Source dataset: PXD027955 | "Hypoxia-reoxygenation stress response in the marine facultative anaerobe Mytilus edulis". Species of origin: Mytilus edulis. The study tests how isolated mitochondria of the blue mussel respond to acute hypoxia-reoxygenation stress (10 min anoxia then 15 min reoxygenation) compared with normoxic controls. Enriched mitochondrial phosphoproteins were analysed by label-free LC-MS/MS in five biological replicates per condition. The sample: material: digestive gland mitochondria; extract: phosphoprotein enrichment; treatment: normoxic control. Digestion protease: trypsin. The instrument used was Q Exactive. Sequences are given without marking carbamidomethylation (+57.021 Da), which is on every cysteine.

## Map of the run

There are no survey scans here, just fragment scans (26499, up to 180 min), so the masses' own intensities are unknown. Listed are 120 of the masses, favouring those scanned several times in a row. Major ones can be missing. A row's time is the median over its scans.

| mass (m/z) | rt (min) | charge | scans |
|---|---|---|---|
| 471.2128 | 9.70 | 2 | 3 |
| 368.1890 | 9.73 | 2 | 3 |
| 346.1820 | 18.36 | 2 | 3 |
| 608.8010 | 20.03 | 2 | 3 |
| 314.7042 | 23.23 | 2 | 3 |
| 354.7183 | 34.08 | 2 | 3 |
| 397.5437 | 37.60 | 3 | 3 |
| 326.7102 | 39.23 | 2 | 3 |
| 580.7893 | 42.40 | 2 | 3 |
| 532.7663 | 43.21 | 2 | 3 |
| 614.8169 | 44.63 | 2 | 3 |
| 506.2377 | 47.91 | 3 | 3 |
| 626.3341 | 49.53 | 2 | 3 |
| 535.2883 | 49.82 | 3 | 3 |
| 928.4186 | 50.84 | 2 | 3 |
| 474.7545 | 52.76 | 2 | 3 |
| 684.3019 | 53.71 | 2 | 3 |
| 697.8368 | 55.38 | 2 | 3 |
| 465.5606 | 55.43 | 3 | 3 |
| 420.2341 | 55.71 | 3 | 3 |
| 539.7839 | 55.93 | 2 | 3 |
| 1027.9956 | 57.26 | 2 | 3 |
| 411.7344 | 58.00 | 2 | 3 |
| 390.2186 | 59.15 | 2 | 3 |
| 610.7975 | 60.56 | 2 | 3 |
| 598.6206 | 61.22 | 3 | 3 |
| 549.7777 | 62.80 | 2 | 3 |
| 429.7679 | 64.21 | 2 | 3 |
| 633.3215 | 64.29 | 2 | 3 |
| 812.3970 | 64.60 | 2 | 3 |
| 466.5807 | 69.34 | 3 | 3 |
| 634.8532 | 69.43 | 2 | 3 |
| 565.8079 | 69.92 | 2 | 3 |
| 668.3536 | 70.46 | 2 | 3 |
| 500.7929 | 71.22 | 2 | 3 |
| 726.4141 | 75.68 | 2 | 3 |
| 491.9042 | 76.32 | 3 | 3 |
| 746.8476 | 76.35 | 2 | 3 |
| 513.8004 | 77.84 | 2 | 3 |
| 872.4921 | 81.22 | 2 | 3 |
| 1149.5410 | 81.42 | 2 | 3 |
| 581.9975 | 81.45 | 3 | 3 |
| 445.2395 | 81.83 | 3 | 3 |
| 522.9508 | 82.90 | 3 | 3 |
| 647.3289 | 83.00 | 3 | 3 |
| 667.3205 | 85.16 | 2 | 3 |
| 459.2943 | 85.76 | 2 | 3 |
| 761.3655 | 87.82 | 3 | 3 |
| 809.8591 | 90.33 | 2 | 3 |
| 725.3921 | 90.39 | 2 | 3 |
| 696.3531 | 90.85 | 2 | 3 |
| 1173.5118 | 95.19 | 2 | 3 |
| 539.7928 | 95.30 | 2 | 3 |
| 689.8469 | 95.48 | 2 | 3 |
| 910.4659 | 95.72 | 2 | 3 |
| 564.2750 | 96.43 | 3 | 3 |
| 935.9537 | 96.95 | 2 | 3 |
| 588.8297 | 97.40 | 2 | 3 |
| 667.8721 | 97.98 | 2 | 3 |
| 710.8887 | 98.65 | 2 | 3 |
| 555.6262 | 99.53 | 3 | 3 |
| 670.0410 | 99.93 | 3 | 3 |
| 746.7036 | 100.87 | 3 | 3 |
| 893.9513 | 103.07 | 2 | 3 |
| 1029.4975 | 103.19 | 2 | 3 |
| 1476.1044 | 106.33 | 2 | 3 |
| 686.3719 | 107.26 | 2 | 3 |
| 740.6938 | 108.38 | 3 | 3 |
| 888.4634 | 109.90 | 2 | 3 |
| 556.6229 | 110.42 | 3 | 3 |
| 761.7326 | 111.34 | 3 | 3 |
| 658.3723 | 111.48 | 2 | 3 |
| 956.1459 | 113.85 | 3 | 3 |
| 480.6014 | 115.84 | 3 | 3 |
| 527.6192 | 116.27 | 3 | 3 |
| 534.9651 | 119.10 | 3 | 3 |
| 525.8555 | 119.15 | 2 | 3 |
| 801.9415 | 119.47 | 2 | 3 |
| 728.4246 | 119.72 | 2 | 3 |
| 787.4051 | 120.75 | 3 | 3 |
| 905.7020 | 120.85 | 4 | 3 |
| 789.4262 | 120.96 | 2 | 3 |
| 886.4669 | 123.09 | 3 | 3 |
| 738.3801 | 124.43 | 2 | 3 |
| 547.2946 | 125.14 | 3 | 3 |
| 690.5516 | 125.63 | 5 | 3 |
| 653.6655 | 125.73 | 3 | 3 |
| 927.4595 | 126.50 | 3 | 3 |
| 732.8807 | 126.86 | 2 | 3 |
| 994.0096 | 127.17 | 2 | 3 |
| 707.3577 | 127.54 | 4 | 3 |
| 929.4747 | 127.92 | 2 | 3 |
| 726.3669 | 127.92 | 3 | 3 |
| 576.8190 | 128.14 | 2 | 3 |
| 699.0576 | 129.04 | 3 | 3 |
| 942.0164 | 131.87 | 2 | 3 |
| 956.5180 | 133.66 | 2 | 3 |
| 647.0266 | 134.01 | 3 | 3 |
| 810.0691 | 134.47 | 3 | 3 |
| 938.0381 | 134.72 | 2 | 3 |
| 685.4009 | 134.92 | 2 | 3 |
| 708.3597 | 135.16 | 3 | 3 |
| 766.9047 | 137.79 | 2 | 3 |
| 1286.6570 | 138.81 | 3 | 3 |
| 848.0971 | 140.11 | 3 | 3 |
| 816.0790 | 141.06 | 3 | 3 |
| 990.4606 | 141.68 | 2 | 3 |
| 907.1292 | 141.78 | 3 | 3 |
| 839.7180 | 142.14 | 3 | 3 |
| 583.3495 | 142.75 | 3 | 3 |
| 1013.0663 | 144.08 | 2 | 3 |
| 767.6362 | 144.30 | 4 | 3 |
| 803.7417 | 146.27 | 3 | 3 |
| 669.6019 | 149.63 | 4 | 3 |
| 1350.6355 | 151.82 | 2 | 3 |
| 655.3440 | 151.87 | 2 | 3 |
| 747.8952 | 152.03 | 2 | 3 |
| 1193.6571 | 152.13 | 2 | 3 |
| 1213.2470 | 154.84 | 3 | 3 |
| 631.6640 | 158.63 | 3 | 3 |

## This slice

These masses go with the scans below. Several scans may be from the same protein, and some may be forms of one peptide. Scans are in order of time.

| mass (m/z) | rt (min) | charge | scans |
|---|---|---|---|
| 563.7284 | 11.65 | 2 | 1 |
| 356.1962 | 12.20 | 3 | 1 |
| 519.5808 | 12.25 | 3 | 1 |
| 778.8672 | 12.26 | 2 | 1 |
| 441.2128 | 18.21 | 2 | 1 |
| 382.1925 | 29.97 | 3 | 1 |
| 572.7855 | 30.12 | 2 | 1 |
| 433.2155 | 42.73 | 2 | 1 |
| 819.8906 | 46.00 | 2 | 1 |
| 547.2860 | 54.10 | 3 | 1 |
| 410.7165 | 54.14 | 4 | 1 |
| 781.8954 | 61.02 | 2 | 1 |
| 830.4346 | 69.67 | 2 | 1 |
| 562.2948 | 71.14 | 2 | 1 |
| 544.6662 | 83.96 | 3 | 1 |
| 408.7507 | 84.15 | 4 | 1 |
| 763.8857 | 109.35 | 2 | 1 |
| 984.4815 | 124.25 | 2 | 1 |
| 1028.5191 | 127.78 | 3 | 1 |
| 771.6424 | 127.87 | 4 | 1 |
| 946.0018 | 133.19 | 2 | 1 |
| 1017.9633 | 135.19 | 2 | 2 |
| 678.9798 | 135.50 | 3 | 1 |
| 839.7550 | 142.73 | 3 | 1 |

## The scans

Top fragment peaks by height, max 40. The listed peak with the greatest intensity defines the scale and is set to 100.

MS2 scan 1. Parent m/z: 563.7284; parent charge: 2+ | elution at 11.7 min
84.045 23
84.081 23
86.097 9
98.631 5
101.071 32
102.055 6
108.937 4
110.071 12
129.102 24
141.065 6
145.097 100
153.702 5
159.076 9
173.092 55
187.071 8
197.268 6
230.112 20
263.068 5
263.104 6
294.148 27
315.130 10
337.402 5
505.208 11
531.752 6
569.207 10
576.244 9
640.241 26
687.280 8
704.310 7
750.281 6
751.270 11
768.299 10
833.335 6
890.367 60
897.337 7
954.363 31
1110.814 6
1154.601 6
First choice: TAGEQACDM(+15.99)K
How sure: 99%
Ions assigned: 145.10 a2+, 890.37 y8-CH4SO+, 173.09 b2+, 101.07 Q immonium, 954.36 y8+, 294.15 y2+, 640.24 y5+, 129.10 y1-H2O+, 84.08 K-NH3 immonium, 84.05 E-H2O immonium, 230.11 b3+, 505.21 y4-CH4SO+, 751.27 y6-NH3+, 315.13 internal-GEQ, 768.30 y6+, 569.21 y4+, 159.08 internal-GE-CO, 576.24 y5-CH4SO+, 187.07 internal-GE, 897.34 y7+, 750.28 y6-H2O+, 102.06 E immonium, 263.07 internal-DM(+15.99)

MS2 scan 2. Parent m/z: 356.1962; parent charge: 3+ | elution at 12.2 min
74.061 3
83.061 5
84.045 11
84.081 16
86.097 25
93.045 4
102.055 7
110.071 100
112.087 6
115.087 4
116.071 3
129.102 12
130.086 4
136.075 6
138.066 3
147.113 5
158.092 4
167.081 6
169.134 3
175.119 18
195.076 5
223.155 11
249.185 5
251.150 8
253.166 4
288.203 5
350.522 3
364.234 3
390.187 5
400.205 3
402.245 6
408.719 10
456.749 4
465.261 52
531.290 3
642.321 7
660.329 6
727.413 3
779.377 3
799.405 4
First choice: HIREENLR
How sure: 99%
Ions assigned: 110.07 H immonium, 465.26 y7++, 86.10 L/I immonium, 175.12 y1+, 223.16 a2+, 84.05 E-H2O immonium, 408.72 y6++, 251.15 b2+, 102.06 E immonium, 642.32 y5-H2O+, 660.33 y5+, 402.25 y3+, 112.09 R-NH3 immonium, 288.20 y2+, 158.09 y1-NH3+, 799.41 y6-NH3+, 456.75 y7-NH3++, 531.29 y4+, 400.21 y6-NH3++, 350.52 precursor-NH3+++, 779.38 b6+

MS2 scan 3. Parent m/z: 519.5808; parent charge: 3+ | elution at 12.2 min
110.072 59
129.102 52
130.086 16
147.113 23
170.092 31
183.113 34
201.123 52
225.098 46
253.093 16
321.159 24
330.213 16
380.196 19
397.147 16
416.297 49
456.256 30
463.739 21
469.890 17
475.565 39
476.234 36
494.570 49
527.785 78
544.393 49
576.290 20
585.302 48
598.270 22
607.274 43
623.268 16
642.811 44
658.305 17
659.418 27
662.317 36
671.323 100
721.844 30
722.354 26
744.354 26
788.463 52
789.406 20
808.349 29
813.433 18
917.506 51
First choice: GGTGDDHEEDKLRK
How sure: 99%
Ions assigned: 671.32 y11++, 527.79 y8++, 110.07 H immonium, 788.46 y6+, 129.10 y1-H2O+, 917.51 y7+, 416.30 y3+, 544.39 y4+, 585.30 y9++, 225.10 internal-DH-CO, 642.81 y10++, 662.32 y11-H2O++, 721.84 y12++, 659.42 y5+, 147.11 y1+, 576.29 y9-H2O++, 130.09 y1-NH3+, 253.09 internal-DH, 330.21 y5++

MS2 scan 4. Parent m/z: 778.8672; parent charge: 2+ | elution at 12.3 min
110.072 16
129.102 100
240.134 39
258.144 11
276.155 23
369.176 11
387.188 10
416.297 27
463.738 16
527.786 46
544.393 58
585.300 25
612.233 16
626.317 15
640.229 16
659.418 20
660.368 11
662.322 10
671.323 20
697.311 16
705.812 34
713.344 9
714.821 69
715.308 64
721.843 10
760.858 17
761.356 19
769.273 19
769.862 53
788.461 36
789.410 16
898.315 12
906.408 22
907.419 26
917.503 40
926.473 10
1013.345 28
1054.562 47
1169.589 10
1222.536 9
The same neutral mass as scan 3, at another charge and at about the same time. Recurring here: scan 3's y4+, y5+, y6+, y7+, y8++, y9++, y11++ and y12++.
First choice: GGTGDDHEEDKLRK
How sure: 99%
Ions assigned: 129.10 y1-H2O+, 544.39 y4+, 769.86 precursor-H2O++, 1054.56 y8+, 527.79 y8++, 917.50 y7+, 788.46 y6+, 705.81 b13++, 1013.35 b10+, 416.30 y3+, 585.30 y9++, 671.32 y11++, 659.42 y5+, 769.27 b8+, 110.07 H immonium, 612.23 a7+, 640.23 b7+, 898.32 b9+, 1169.59 y9+, 721.84 y12++, 662.32 y11-H2O++

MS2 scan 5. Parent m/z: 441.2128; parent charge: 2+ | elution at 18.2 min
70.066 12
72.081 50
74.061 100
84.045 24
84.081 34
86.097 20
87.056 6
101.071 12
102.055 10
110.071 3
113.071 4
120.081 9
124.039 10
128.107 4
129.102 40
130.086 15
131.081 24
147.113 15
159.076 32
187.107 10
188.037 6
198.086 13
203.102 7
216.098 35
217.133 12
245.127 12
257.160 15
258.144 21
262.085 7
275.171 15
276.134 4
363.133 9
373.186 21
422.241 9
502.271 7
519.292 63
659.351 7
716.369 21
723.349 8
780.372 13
First choice: TGGM(+15.99)PFQK
How sure: 99%
Ions assigned: 74.06 a1+, 519.29 y4+, 129.10 y1-H2O+, 216.10 b3+, 84.08 K-NH3 immonium, 159.08 b2+, 131.08 a2+, 84.05 Q-NH3 immonium, 373.19 internal-PFQ, 716.37 y7-CH4SO+, 258.14 y2-NH3+, 130.09 y1-NH3+, 147.11 y1+, 257.16 y2-H2O+, 275.17 y2+, 780.37 y7+, 198.09 b3-H2O+, 70.07 P immonium, 217.13 internal-PF-CO, 101.07 Q immonium, 245.13 internal-PF, 363.13 b4+, 422.24 y3+, 120.08 F immonium, 723.35 y6+, 262.09 internal-GGM(+15.99), 502.27 y4-NH3+, 659.35 y6-CH4SO+, 276.13 internal-FQ

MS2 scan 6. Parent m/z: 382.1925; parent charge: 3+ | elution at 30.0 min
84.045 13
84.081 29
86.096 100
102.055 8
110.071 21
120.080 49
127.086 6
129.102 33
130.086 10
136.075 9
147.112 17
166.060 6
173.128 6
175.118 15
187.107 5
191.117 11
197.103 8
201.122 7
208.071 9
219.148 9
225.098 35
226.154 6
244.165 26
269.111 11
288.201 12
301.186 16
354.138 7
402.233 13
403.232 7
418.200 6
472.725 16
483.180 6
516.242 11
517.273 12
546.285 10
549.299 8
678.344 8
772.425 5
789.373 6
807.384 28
First choice: ISHEEFTGPK
How sure: 99%
Ions assigned: 86.10 L/I immonium, 120.08 F immonium, 225.10 internal-SH, 129.10 y1-H2O+, 84.08 K-NH3 immonium, 807.38 y7+, 244.17 y2+, 110.07 H immonium, 147.11 y1+, 301.19 y3+, 472.73 y8++, 402.23 y4+, 84.05 E-H2O immonium, 516.24 y9++, 130.09 y1-NH3+, 197.10 internal-SH-CO, 678.34 y6+, 549.30 y5+, 102.06 E immonium, 354.14 internal-SHE, 201.12 b2+, 226.15 y2-H2O+, 789.37 y7-H2O+, 173.13 a2+, 483.18 internal-SHEE

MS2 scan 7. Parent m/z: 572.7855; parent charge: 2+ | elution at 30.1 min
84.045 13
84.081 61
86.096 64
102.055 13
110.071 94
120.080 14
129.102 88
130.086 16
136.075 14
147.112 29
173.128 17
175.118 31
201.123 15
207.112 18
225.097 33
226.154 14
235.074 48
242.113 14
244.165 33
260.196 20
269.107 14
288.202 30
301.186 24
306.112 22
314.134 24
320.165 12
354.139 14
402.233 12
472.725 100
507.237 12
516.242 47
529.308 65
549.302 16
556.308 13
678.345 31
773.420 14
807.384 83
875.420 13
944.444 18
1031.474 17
Same neutral mass as scan 6, at another charge and at about the same time. Shared peaks include that scan's y2+, y3+, y4+, y5+, y6+, y7+, y8++ and y9++.
First choice: ISHEEFTGPK
How sure: 99%
Ions assigned: 472.73 y8++, 110.07 H immonium, 129.10 y1-H2O+, 807.38 y7+, 86.10 L/I immonium, 84.08 K-NH3 immonium, 516.24 y9++, 225.10 internal-SH, 244.17 y2+, 678.35 y6+, 147.11 y1+, 301.19 y3+, 944.44 y8+, 173.13 a2+, 1031.47 y9+, 549.30 y5+, 130.09 y1-NH3+, 201.12 b2+, 120.08 F immonium, 354.14 internal-SHE, 226.15 y2-H2O+, 84.05 E-H2O immonium, 102.06 E immonium, 402.23 y4+, 507.24 y9-H2O++

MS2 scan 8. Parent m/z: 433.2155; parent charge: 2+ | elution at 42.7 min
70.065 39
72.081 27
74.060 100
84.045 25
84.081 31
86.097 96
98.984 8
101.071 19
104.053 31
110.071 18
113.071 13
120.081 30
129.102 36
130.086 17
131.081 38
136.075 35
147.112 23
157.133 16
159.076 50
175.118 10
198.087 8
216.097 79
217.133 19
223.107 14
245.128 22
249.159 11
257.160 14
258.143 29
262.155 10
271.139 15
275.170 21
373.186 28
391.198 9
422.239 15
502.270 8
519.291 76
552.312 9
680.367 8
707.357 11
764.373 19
Against scan 5, this peptide measures about 15.99 Da lighter. Shared peaks include scan 5's b2+, b3+, y1+, y2+, y3+ and y4+. Shifted by that mass: scan 5's y6+ to 707.36, y7+ to 764.37.
First choice: TGGMPFQK
How sure: 99%
Ions assigned: 74.06 a1+, 216.10 b3+, 519.29 y4+, 159.08 b2+, 70.07 P immonium, 131.08 a2+, 129.10 y1-H2O+, 104.05 M immonium, 84.08 K-NH3 immonium, 120.08 F immonium, 258.14 y2-NH3+, 373.19 internal-PFQ, 84.05 Q-NH3 immonium, 147.11 y1+, 245.13 internal-PF, 275.17 y2+, 101.07 Q immonium, 764.37 y7+, 217.13 internal-PF-CO, 130.09 y1-NH3+, 422.24 y3+, 257.16 y2-H2O+, 707.36 y6+, 198.09 b3-H2O+, 502.27 y4-NH3+

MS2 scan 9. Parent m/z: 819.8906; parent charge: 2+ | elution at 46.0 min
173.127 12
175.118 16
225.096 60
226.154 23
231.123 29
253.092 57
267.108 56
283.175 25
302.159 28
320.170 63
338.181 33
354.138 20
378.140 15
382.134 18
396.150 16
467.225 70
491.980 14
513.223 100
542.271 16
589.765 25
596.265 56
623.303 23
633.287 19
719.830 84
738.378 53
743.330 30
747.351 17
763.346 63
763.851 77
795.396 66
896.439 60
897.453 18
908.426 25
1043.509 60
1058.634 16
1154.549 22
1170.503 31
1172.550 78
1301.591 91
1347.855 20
Relative to scan 7, this peptide measures about 494.21 Da heavier. Shifted by that mass: that scan's y2+ to 738.38 (y6+ here), y3+ to 795.40 (y7+ here), y4+ to 896.44 (y8+ here), y5+ to 1043.51 (y9+ here), y6+ to 1172.55 (y10+ here).
First choice: ISHEEFTGPKHDEL
How sure: 99%
Ions assigned: 513.22 y4+, 1301.59 y11+, 719.83 y12++, 1172.55 y10+, 763.85 y13++ M+1, 467.23 b4+, 795.40 y7+, 320.17 b3-H2O+, 763.35 y13++, 225.10 internal-SH, 1043.51 y9+, 896.44 y8+, 253.09 internal-HD, 267.11 internal-HE, 596.27 b5+, 738.38 y6+, 338.18 b3+, 743.33 b6+, 283.18 internal-GPK, 226.15 internal-PK, 623.30 y5-H2O+, 1154.55 y10-H2O+, 354.14 internal-SHE, 382.13 internal-HDE, 396.15 internal-HEE, 378.14 internal-HEE-H2O, 173.13 a2+

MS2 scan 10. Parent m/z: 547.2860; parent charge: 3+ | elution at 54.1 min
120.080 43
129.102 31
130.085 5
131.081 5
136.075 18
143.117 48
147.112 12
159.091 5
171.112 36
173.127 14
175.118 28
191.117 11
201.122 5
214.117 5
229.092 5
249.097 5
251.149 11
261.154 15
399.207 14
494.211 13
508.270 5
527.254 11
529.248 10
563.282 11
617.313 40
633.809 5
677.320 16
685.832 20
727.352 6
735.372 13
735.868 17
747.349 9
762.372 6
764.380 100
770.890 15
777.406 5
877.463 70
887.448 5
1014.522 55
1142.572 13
First choice: VAVNNQHLFAFSHR
How sure: 99%
Ions assigned: 764.38 y6+, 877.46 y7+, 1014.52 y8+, 143.12 a2+, 120.08 F immonium, 617.31 y5+, 171.11 b2+, 175.12 y1+, 685.83 y11++, 735.87 y12++ M+1, 677.32 y11-NH3++, 770.89 y13++, 399.21 y3+, 1142.57 y9+, 735.37 y12++, 494.21 internal-NNQH, 251.15 internal-HL, 563.28 y9-NH3++, 529.25 y4-NH3+, 747.35 y6-NH3+, 762.37 y13-NH3++, 214.12 internal-VN, 229.09 internal-NN

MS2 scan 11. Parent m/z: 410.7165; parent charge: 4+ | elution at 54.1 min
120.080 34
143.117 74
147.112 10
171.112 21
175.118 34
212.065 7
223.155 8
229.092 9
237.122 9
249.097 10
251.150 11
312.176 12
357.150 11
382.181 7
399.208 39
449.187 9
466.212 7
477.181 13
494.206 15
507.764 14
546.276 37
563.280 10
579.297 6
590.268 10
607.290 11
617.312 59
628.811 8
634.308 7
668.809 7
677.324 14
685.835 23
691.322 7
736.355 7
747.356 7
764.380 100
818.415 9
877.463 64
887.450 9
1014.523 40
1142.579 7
Same neutral mass as scan 10, in a different charge state and at about the same time. Shared peaks include scan 10's y1+, y3+, y5+, y6+, y7+, y8+, y9+ and y11++.
First choice: VAVNNQHLFAFSHR
How sure: 99%
Ions assigned: 764.38 y6+, 143.12 a2+, 877.46 y7+, 617.31 y5+, 1014.52 y8+, 399.21 y3+, 546.28 y4+, 120.08 F immonium, 175.12 y1+, 685.84 y11++, 171.11 b2+, 494.21 internal-NNQH, 507.76 y8++, 677.32 y11-NH3++, 312.18 y2+, 251.15 internal-HL, 357.15 internal-NNQ, 563.28 y9-NH3++, 229.09 internal-NN, 628.81 y10++, 223.16 internal-HL-CO, 747.36 y6-NH3+, 1142.58 y9+, 382.18 y3-NH3+

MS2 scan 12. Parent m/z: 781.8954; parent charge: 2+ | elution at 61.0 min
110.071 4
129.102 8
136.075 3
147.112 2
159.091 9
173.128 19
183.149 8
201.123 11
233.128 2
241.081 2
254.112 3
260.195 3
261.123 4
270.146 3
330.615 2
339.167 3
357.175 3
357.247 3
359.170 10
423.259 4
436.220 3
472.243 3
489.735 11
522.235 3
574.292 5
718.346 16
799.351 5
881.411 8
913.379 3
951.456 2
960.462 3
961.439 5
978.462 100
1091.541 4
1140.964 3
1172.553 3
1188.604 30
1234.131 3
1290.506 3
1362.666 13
First choice: TVSSPIPYGSPNTSR
How sure: 99%
Ions assigned: 978.46 y9+, 1188.60 y11+, 173.13 a2+, 718.35 y7+, 1362.67 y13+, 489.74 y9++, 201.12 b2+, 881.41 y8+, 574.29 y5+, 961.44 y9-NH3+, 1091.54 y10+, 261.12 internal-PY, 270.15 b3-H2O+, 136.08 Y immonium, 357.18 b4-H2O+, 960.46 y9-H2O+, 472.24 b5+, 233.13 internal-PY-CO

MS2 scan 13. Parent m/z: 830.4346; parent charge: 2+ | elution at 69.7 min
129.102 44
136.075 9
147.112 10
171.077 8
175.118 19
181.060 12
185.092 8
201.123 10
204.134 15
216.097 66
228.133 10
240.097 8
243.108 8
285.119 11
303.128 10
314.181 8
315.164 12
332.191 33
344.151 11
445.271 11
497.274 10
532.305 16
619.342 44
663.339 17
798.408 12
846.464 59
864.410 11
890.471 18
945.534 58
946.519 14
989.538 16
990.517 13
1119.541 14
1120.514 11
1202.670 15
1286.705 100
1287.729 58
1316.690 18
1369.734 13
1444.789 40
First choice: SQQNGSIVNISSIQGK
How sure: 99%
Ions assigned: 216.10 b2+, 846.46 y8+, 945.53 y9+, 619.34 y6+, 129.10 y1-H2O+, 1444.79 y14+, 332.19 y3+, 532.31 y5+, 204.13 y2+, 1202.67 y12+, 315.16 y3-NH3+, 344.15 b3+, 445.27 y4+, 228.13 internal-NI, 147.11 y1+, 201.12 internal-SI, 314.18 y3-H2O+, 243.11 internal-QN

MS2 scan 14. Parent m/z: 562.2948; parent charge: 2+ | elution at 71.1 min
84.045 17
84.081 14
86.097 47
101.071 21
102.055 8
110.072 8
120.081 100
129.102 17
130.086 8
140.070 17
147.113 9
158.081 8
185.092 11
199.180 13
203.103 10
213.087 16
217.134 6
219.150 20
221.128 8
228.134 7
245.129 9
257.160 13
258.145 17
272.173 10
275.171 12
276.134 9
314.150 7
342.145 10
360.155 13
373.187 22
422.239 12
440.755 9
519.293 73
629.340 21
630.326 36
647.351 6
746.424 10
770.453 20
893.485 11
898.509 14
First choice: ETFVQPFQK
How sure: 99%
Ions assigned: 120.08 F immonium, 519.29 y4+, 630.33 y5-NH3+, 373.19 internal-QPF, 101.07 Q immonium, 129.10 y1-H2O+, 84.05 E-H2O immonium, 258.15 y2-NH3+, 213.09 b2-H2O+, 84.08 K-NH3 immonium, 257.16 y2-H2O+, 360.16 b3-H2O+, 275.17 y2+, 422.24 y3+, 893.49 y7+, 203.10 a2+, 746.42 y6+, 245.13 internal-PF, 147.11 y1+, 276.13 internal-FQ, 102.06 a1+, 130.09 y1-NH3+, 228.13 internal-VQ, 217.13 internal-PF-CO, 647.35 y5+

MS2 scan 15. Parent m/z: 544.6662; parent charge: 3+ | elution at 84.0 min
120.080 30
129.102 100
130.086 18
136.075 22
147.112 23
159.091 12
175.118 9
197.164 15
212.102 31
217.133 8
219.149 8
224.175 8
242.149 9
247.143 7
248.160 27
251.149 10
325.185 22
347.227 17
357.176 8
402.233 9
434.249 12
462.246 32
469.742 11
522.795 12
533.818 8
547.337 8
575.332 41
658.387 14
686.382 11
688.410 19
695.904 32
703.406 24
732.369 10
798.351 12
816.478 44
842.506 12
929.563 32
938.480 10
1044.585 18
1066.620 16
First choice: KLPNLHLIQLDVTK
How sure: 99%
Ions assigned: 129.10 y1-H2O+, 816.48 y7+, 575.33 y5+, 695.90 y12++, 462.25 internal-PNLH, 929.56 y8+, 248.16 y2+, 147.11 y1+, 325.19 internal-LPN, 688.41 internal-PNLHLI, 130.09 y1-NH3+, 347.23 y3+, 1066.62 y9+, 357.18 internal-QLD, 224.18 b2-H2O+, 533.82 y9++

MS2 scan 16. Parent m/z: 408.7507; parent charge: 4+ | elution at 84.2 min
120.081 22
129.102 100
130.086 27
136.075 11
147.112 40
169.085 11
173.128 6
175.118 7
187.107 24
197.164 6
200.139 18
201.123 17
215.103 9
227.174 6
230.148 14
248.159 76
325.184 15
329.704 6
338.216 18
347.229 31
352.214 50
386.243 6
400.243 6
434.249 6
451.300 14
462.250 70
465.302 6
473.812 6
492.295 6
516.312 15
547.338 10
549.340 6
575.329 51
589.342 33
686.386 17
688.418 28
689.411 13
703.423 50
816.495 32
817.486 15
The same neutral mass as scan 15, at another charge and at about the same time. Recurring here: scan 15's y1+, y2+, y3+ and y5+.
First choice: KLPNLHLIQLDVTK
How sure: 99%
Ions assigned: 129.10 y1-H2O+, 248.16 y2+, 462.25 y4+, 575.33 y5+, 352.21 b6++, 703.42 b6+, 147.11 y1+, 816.50 b7+, 347.23 y3+, 130.09 y1-NH3+, 187.11 internal-DV-CO, 686.39 b6-NH3+, 201.12 internal-VT, 325.18 internal-LPN, 230.15 y2-H2O+, 215.10 internal-DV, 400.24 b7-NH3++, 227.17 internal-LI, 465.30 b8++, 173.13 internal-VT-CO, 549.34 b5-NH3+

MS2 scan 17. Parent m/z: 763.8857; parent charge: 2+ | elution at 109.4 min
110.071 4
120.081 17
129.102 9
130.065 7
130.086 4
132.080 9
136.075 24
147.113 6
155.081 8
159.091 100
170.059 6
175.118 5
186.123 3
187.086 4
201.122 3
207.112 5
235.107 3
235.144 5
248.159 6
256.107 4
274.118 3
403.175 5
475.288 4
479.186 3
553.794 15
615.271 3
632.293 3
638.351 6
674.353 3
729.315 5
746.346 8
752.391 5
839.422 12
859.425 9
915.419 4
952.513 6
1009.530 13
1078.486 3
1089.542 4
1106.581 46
First choice: FSWPGLSNYNITK
How sure: 99%
Ions assigned: 159.09 W immonium, 1106.58 y10+, 136.08 Y immonium, 120.08 F immonium, 553.79 y10++, 1009.53 y9+, 839.42 y7+, 129.10 y1-H2O+, 155.08 internal-PG, 248.16 y2+, 147.11 y1+, 952.51 y8+, 638.35 y5+, 403.18 b3-H2O+, 752.39 y6+, 207.11 a2+, 475.29 y4+, 130.09 y1-NH3+, 256.11 internal-SW-H2O, 235.11 b2+, 479.19 internal-SNYN, 201.12 internal-LS, 274.12 internal-SW

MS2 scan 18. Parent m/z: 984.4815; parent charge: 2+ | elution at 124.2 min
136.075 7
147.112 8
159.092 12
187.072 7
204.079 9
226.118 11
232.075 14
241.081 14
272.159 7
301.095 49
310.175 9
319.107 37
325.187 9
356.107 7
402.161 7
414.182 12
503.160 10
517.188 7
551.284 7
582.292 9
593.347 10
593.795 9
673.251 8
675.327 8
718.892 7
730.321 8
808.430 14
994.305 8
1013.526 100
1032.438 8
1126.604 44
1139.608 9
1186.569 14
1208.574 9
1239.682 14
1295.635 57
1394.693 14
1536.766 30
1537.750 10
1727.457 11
First choice: CASIAAVSEEAATNWFIK
How sure: 99%
Ions assigned: 1295.64 y11+, 301.10 b3-H2O+, 319.11 b3+, 1536.77 y14+, 808.43 y6+, 1394.69 y12+, 232.08 b2+, 414.18 b4-H2O+, 159.09 W immonium, 593.35 y4+, 204.08 a2+, 147.11 y1+, 272.16 internal-ASI

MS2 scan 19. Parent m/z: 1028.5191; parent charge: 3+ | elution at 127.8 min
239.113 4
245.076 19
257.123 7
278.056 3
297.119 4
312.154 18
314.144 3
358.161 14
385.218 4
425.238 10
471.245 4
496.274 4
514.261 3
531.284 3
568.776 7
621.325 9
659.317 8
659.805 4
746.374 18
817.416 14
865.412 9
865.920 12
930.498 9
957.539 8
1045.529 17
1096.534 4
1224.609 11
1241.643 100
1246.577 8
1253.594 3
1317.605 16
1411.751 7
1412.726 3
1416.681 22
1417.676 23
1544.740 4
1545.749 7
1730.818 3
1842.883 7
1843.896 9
First choice: DELIM(+15.99)YLSHQAVQQGIPVDLASQQQQK
How sure: 99%
Ions assigned: 1241.64 y11+, 1417.68 b12+ M+1, 1416.68 b12+, 245.08 b2+, 746.37 y6+, 312.15 internal-PVD, 1045.53 y9+, 1317.61 b11+, 358.16 b3+, 817.42 y7+, 865.92 b15++ M+1, 1224.61 y11-NH3+, 425.24 internal-IPVD, 1843.90 b16+ M+1, 930.50 y8+, 621.33 y11++, 865.41 b15++, 659.32 b11++, 1246.58 b10+, 257.12 internal-QQ, 1411.75 y13+, 1842.88 b16+, 496.27 internal-PVDLA, 471.25 b4+, 385.22 y3-H2O+, 1544.74 b13+, 514.26 y4-NH3+, 314.14 internal-QQG, 531.28 y4+

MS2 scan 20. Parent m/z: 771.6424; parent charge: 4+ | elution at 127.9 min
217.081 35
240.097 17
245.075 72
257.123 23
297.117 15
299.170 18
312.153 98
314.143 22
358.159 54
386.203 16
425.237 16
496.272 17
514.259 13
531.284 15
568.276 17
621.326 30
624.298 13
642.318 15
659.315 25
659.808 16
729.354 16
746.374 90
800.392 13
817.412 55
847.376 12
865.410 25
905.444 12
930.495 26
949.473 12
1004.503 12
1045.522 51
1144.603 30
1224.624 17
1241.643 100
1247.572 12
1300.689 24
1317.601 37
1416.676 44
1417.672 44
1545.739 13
The same neutral mass as scan 19, at another charge and at about the same time. The peaks in common include that scan's b15++, y4+, y6+, y7+, y8+, y9+, y11+ and y11++.
First choice: DELIM(+15.99)YLSHQAVQQGIPVDLASQQQQK
How sure: 90%
Ions assigned: 1241.64 y11+, 312.15 internal-PVD, 746.37 y6+, 245.08 b2+, 817.41 y7+, 358.16 b3+, 1045.52 y9+, 1417.67 b12+ M+1, 1416.68 b12+, 1317.60 b11+, 217.08 a2+, 621.33 y11++, 930.50 y8+, 865.41 b15++, 257.12 internal-QQ, 314.14 internal-QQG, 299.17 internal-QAV, 496.27 internal-PVDLA, 1224.62 y11-NH3+, 386.20 y3-NH3+, 729.35 y6-NH3+, 425.24 internal-IPVD, 642.32 y5-NH3+, 531.28 y4+, 800.39 y7-NH3+, 514.26 y4-NH3+

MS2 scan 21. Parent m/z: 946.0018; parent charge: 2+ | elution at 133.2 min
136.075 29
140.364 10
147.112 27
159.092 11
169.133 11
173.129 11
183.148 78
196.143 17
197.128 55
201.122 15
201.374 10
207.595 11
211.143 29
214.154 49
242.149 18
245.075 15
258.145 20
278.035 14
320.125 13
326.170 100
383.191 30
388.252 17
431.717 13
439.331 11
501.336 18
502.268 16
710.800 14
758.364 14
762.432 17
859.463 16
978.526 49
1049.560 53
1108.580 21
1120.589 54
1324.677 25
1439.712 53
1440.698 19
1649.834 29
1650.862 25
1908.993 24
First choice: QLPIDGFAATDFNLIQK
How sure: 99%
Ions assigned: 326.17 internal-PID, 183.15 internal-LP-CO, 1120.59 y10+, 1049.56 y9+, 1439.71 y13+, 214.15 a2+, 978.53 y8+, 383.19 internal-PIDG, 211.14 internal-LP, 1649.83 y15+, 147.11 y1+, 1324.68 y12+, 258.15 y2-NH3+, 242.15 b2+, 501.34 y4+, 388.25 y3+, 859.46 y7-H2O+

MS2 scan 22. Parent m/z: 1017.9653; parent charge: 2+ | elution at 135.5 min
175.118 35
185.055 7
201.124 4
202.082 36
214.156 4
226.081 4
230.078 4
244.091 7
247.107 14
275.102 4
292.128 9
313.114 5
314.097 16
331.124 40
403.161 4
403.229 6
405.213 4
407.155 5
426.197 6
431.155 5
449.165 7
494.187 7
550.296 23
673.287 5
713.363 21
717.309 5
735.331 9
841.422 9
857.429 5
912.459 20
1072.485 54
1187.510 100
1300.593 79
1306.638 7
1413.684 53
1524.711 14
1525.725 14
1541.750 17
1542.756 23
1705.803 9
First choice: SNEYQLIDCAQYFLDR
How sure: 99%
Ions assigned: 1187.51 y9+, 1300.59 y10+, 1072.49 y8+, 1413.68 y11+, 331.12 b3+, 202.08 b2+, 175.12 y1+, 1542.76 y12+ M+1, 550.30 y4+, 713.36 y5+, 912.46 y7+, 1541.75 y12+, 314.10 b3-NH3+, 1525.73 y12-NH3+ M+1, 1524.71 y12-NH3+, 841.42 y6+, 735.33 b6+, 292.13 internal-YQ, 185.06 b2-NH3+, 494.19 b4+, 244.09 internal-NE, 403.23 y3+, 717.31 b6-H2O+, 407.16 internal-NEY, 313.11 b3-H2O+, 226.08 internal-NE-H2O, 405.21 internal-YQL

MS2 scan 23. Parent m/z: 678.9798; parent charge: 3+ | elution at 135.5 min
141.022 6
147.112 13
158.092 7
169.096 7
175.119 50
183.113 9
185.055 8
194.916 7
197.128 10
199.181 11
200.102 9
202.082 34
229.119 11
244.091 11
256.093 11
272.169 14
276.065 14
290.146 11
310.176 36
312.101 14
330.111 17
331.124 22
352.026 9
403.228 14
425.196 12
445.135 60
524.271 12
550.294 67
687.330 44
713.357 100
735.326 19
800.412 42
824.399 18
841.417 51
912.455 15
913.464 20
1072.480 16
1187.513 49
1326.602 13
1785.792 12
The same neutral mass as scan 22, at another charge and at about the same time. The peaks in common include that scan's y1+, y3+, y4+, y5+, y6+, y7+, y8+ and y9+.
First choice: SNEYQLIDCAQYFLDR
How sure: 99%
Ions assigned: 713.36 y5+, 550.29 y4+, 841.42 y6+, 175.12 y1+, 1187.51 y9+, 202.08 b2+, 331.12 b3+, 735.33 b6+, 824.40 y6-NH3+, 1072.48 y8+, 912.46 y7+, 403.23 y3+, 276.07 internal-DC, 229.12 internal-ID, 244.09 internal-NE, 290.15 y2+, 200.10 internal-AQ, 185.06 b2-NH3+, 158.09 y1-NH3+

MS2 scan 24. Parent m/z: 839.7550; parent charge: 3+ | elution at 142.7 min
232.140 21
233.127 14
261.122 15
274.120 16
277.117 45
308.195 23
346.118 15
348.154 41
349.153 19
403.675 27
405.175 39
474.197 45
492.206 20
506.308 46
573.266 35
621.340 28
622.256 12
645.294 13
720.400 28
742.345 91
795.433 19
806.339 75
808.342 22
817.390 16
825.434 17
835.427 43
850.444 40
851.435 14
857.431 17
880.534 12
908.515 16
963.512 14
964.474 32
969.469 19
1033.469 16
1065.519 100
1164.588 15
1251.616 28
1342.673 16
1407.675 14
First choice: (+42.01)-AYAGSVVNPPLPYIGGIPGGM(+15.99)TDGR
How sure: 90%
Ions assigned: 742.35 y8-CH4SO+, 806.34 y8+, 277.12 b2+, 474.20 b5-H2O+, 348.15 b3+, 405.18 b4+, 573.27 b6-H2O+, 403.68 y8++, 308.20 internal-PPL, 232.14 y2+, 492.21 b5+, 969.47 y11-CH4SO+, 857.43 y17++, 825.43 y17-CH4SO++, 1342.67 y14-CH4SO+, 1033.47 y11+, 645.29 y7-CH4SO+

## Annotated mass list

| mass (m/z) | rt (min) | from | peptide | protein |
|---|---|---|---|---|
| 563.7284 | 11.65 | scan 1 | TAGEQACDM(+15.99)K | ADPGK (A0A8S3RU46) |
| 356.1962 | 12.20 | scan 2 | HIREENLR | CCDC6 (A0A8S3UD39) |
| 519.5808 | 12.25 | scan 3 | GGTGDDHEEDKLRK | Guanine nucleotide-binding protein G(s) subunit alpha (A0A8S3PWI3) |
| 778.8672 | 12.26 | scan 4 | GGTGDDHEEDKLRK | Guanine nucleotide-binding protein G(s) subunit alpha (A0A8S3PWI3) |
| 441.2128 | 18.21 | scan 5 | TGGM(+15.99)PFQK | Galectin (A0A8S3UEL1) |
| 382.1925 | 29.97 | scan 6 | ISHEEFTGPK | peptidylprolyl isomerase (A0A8S3T477) |
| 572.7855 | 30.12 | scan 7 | ISHEEFTGPK | peptidylprolyl isomerase (A0A8S3T477) |
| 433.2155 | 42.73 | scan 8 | TGGMPFQK | Galectin (A0A8S3UEL1) |
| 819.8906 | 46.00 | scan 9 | ISHEEFTGPKHDEL | peptidylprolyl isomerase (A0A8S3T477) |
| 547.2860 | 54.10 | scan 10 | VAVNNQHLFAFSHR | Galectin (A0A8S3UEL1) |
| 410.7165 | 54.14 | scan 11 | VAVNNQHLFAFSHR | Galectin (A0A8S3UEL1) |
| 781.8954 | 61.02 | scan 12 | TVSSPIPYGSPNTSR | CCDC6 (A0A8S3UD39) |
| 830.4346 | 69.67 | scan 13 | SQQNGSIVNISSIQGK | DHRS7B (A0A8S3R352) |
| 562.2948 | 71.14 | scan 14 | ETFVQPFQK | NADH dehydrogenase [ubiquinone] 1 beta subcomplex subunit 10 (A0A8S3SAQ3) |
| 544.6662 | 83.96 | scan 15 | KLPNLHLIQLDVTK | E1.1.1.30 (A0A8S3VJH1) |
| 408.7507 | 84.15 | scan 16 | KLPNLHLIQLDVTK | E1.1.1.30 (A0A8S3VJH1) |
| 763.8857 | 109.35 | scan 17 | FSWPGLSNYNITK | E1.1.1.30 (A0A8S3VJH1) |
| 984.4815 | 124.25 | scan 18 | CASIAAVSEEAATNWFIK | NADH dehydrogenase [ubiquinone] 1 beta subcomplex subunit 10 (A0A8S3SAQ3) |
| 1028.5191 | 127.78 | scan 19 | DELIM(+15.99)YLSHQAVQQGIPVDLASQQQQK | peptidylprolyl isomerase (A0A8S3T477) |
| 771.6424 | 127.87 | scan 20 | DELIM(+15.99)YLSHQAVQQGIPVDLASQQQQK | peptidylprolyl isomerase (A0A8S3T477) |
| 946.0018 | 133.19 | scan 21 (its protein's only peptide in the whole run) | QLPIDGFAATDFNLIQK | CYP3A (A0A8S3V4T9) (rests on one peptide) |
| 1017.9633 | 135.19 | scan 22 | SNEYQLIDCAQYFLDR | Guanine nucleotide-binding protein G(s) subunit alpha (A0A8S3PWI3) |
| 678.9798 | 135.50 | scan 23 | SNEYQLIDCAQYFLDR | Guanine nucleotide-binding protein G(s) subunit alpha (A0A8S3PWI3) |
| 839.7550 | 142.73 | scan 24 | (+42.01)-AYAGSVVNPPLPYIGGIPGGM(+15.99)TDGR | Galectin (A0A8S3UEL1) |

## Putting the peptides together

- Scans 2 and 12: 2 peptides of CCDC6 (MEDL_52665, A0A8S3UD39). These scans cover residues 268-275 and 326-340 of its 412 residues.
- Scans 3, 4, 22 and 23: 2 peptides of Guanine nucleotide-binding protein G(s) subunit alpha (MEDL_2526, A0A8S3PWI3). These scans cover residues 8-21 and 152-167 of its 193 residues.
- Scans 5, 8, 10, 11 and 24: 3 peptides of Galectin (MEDL_52989, A0A8S3UEL1). These scans cover residues 2-26, 86-93 and 321-334 of its 357 residues.
- Scans 6, 7, 9, 19 and 20: 3 peptides of peptidylprolyl isomerase (MEDL_39664, A0A8S3T477). These scans cover residues 112-138 and 155-168 of its 168 residues.
- Scans 14 and 18: 2 peptides of NADH dehydrogenase [ubiquinone] 1 beta subcomplex subunit 10 (MEDL_31146, A0A8S3SAQ3). These scans cover residues 32-40 and 106-123 of its 155 residues.
- Scans 15, 16 and 17: 2 peptides of E1.1.1.30 (MEDL_68678, A0A8S3VJH1). These scans cover residues 104-117 and 197-209 of its 366 residues.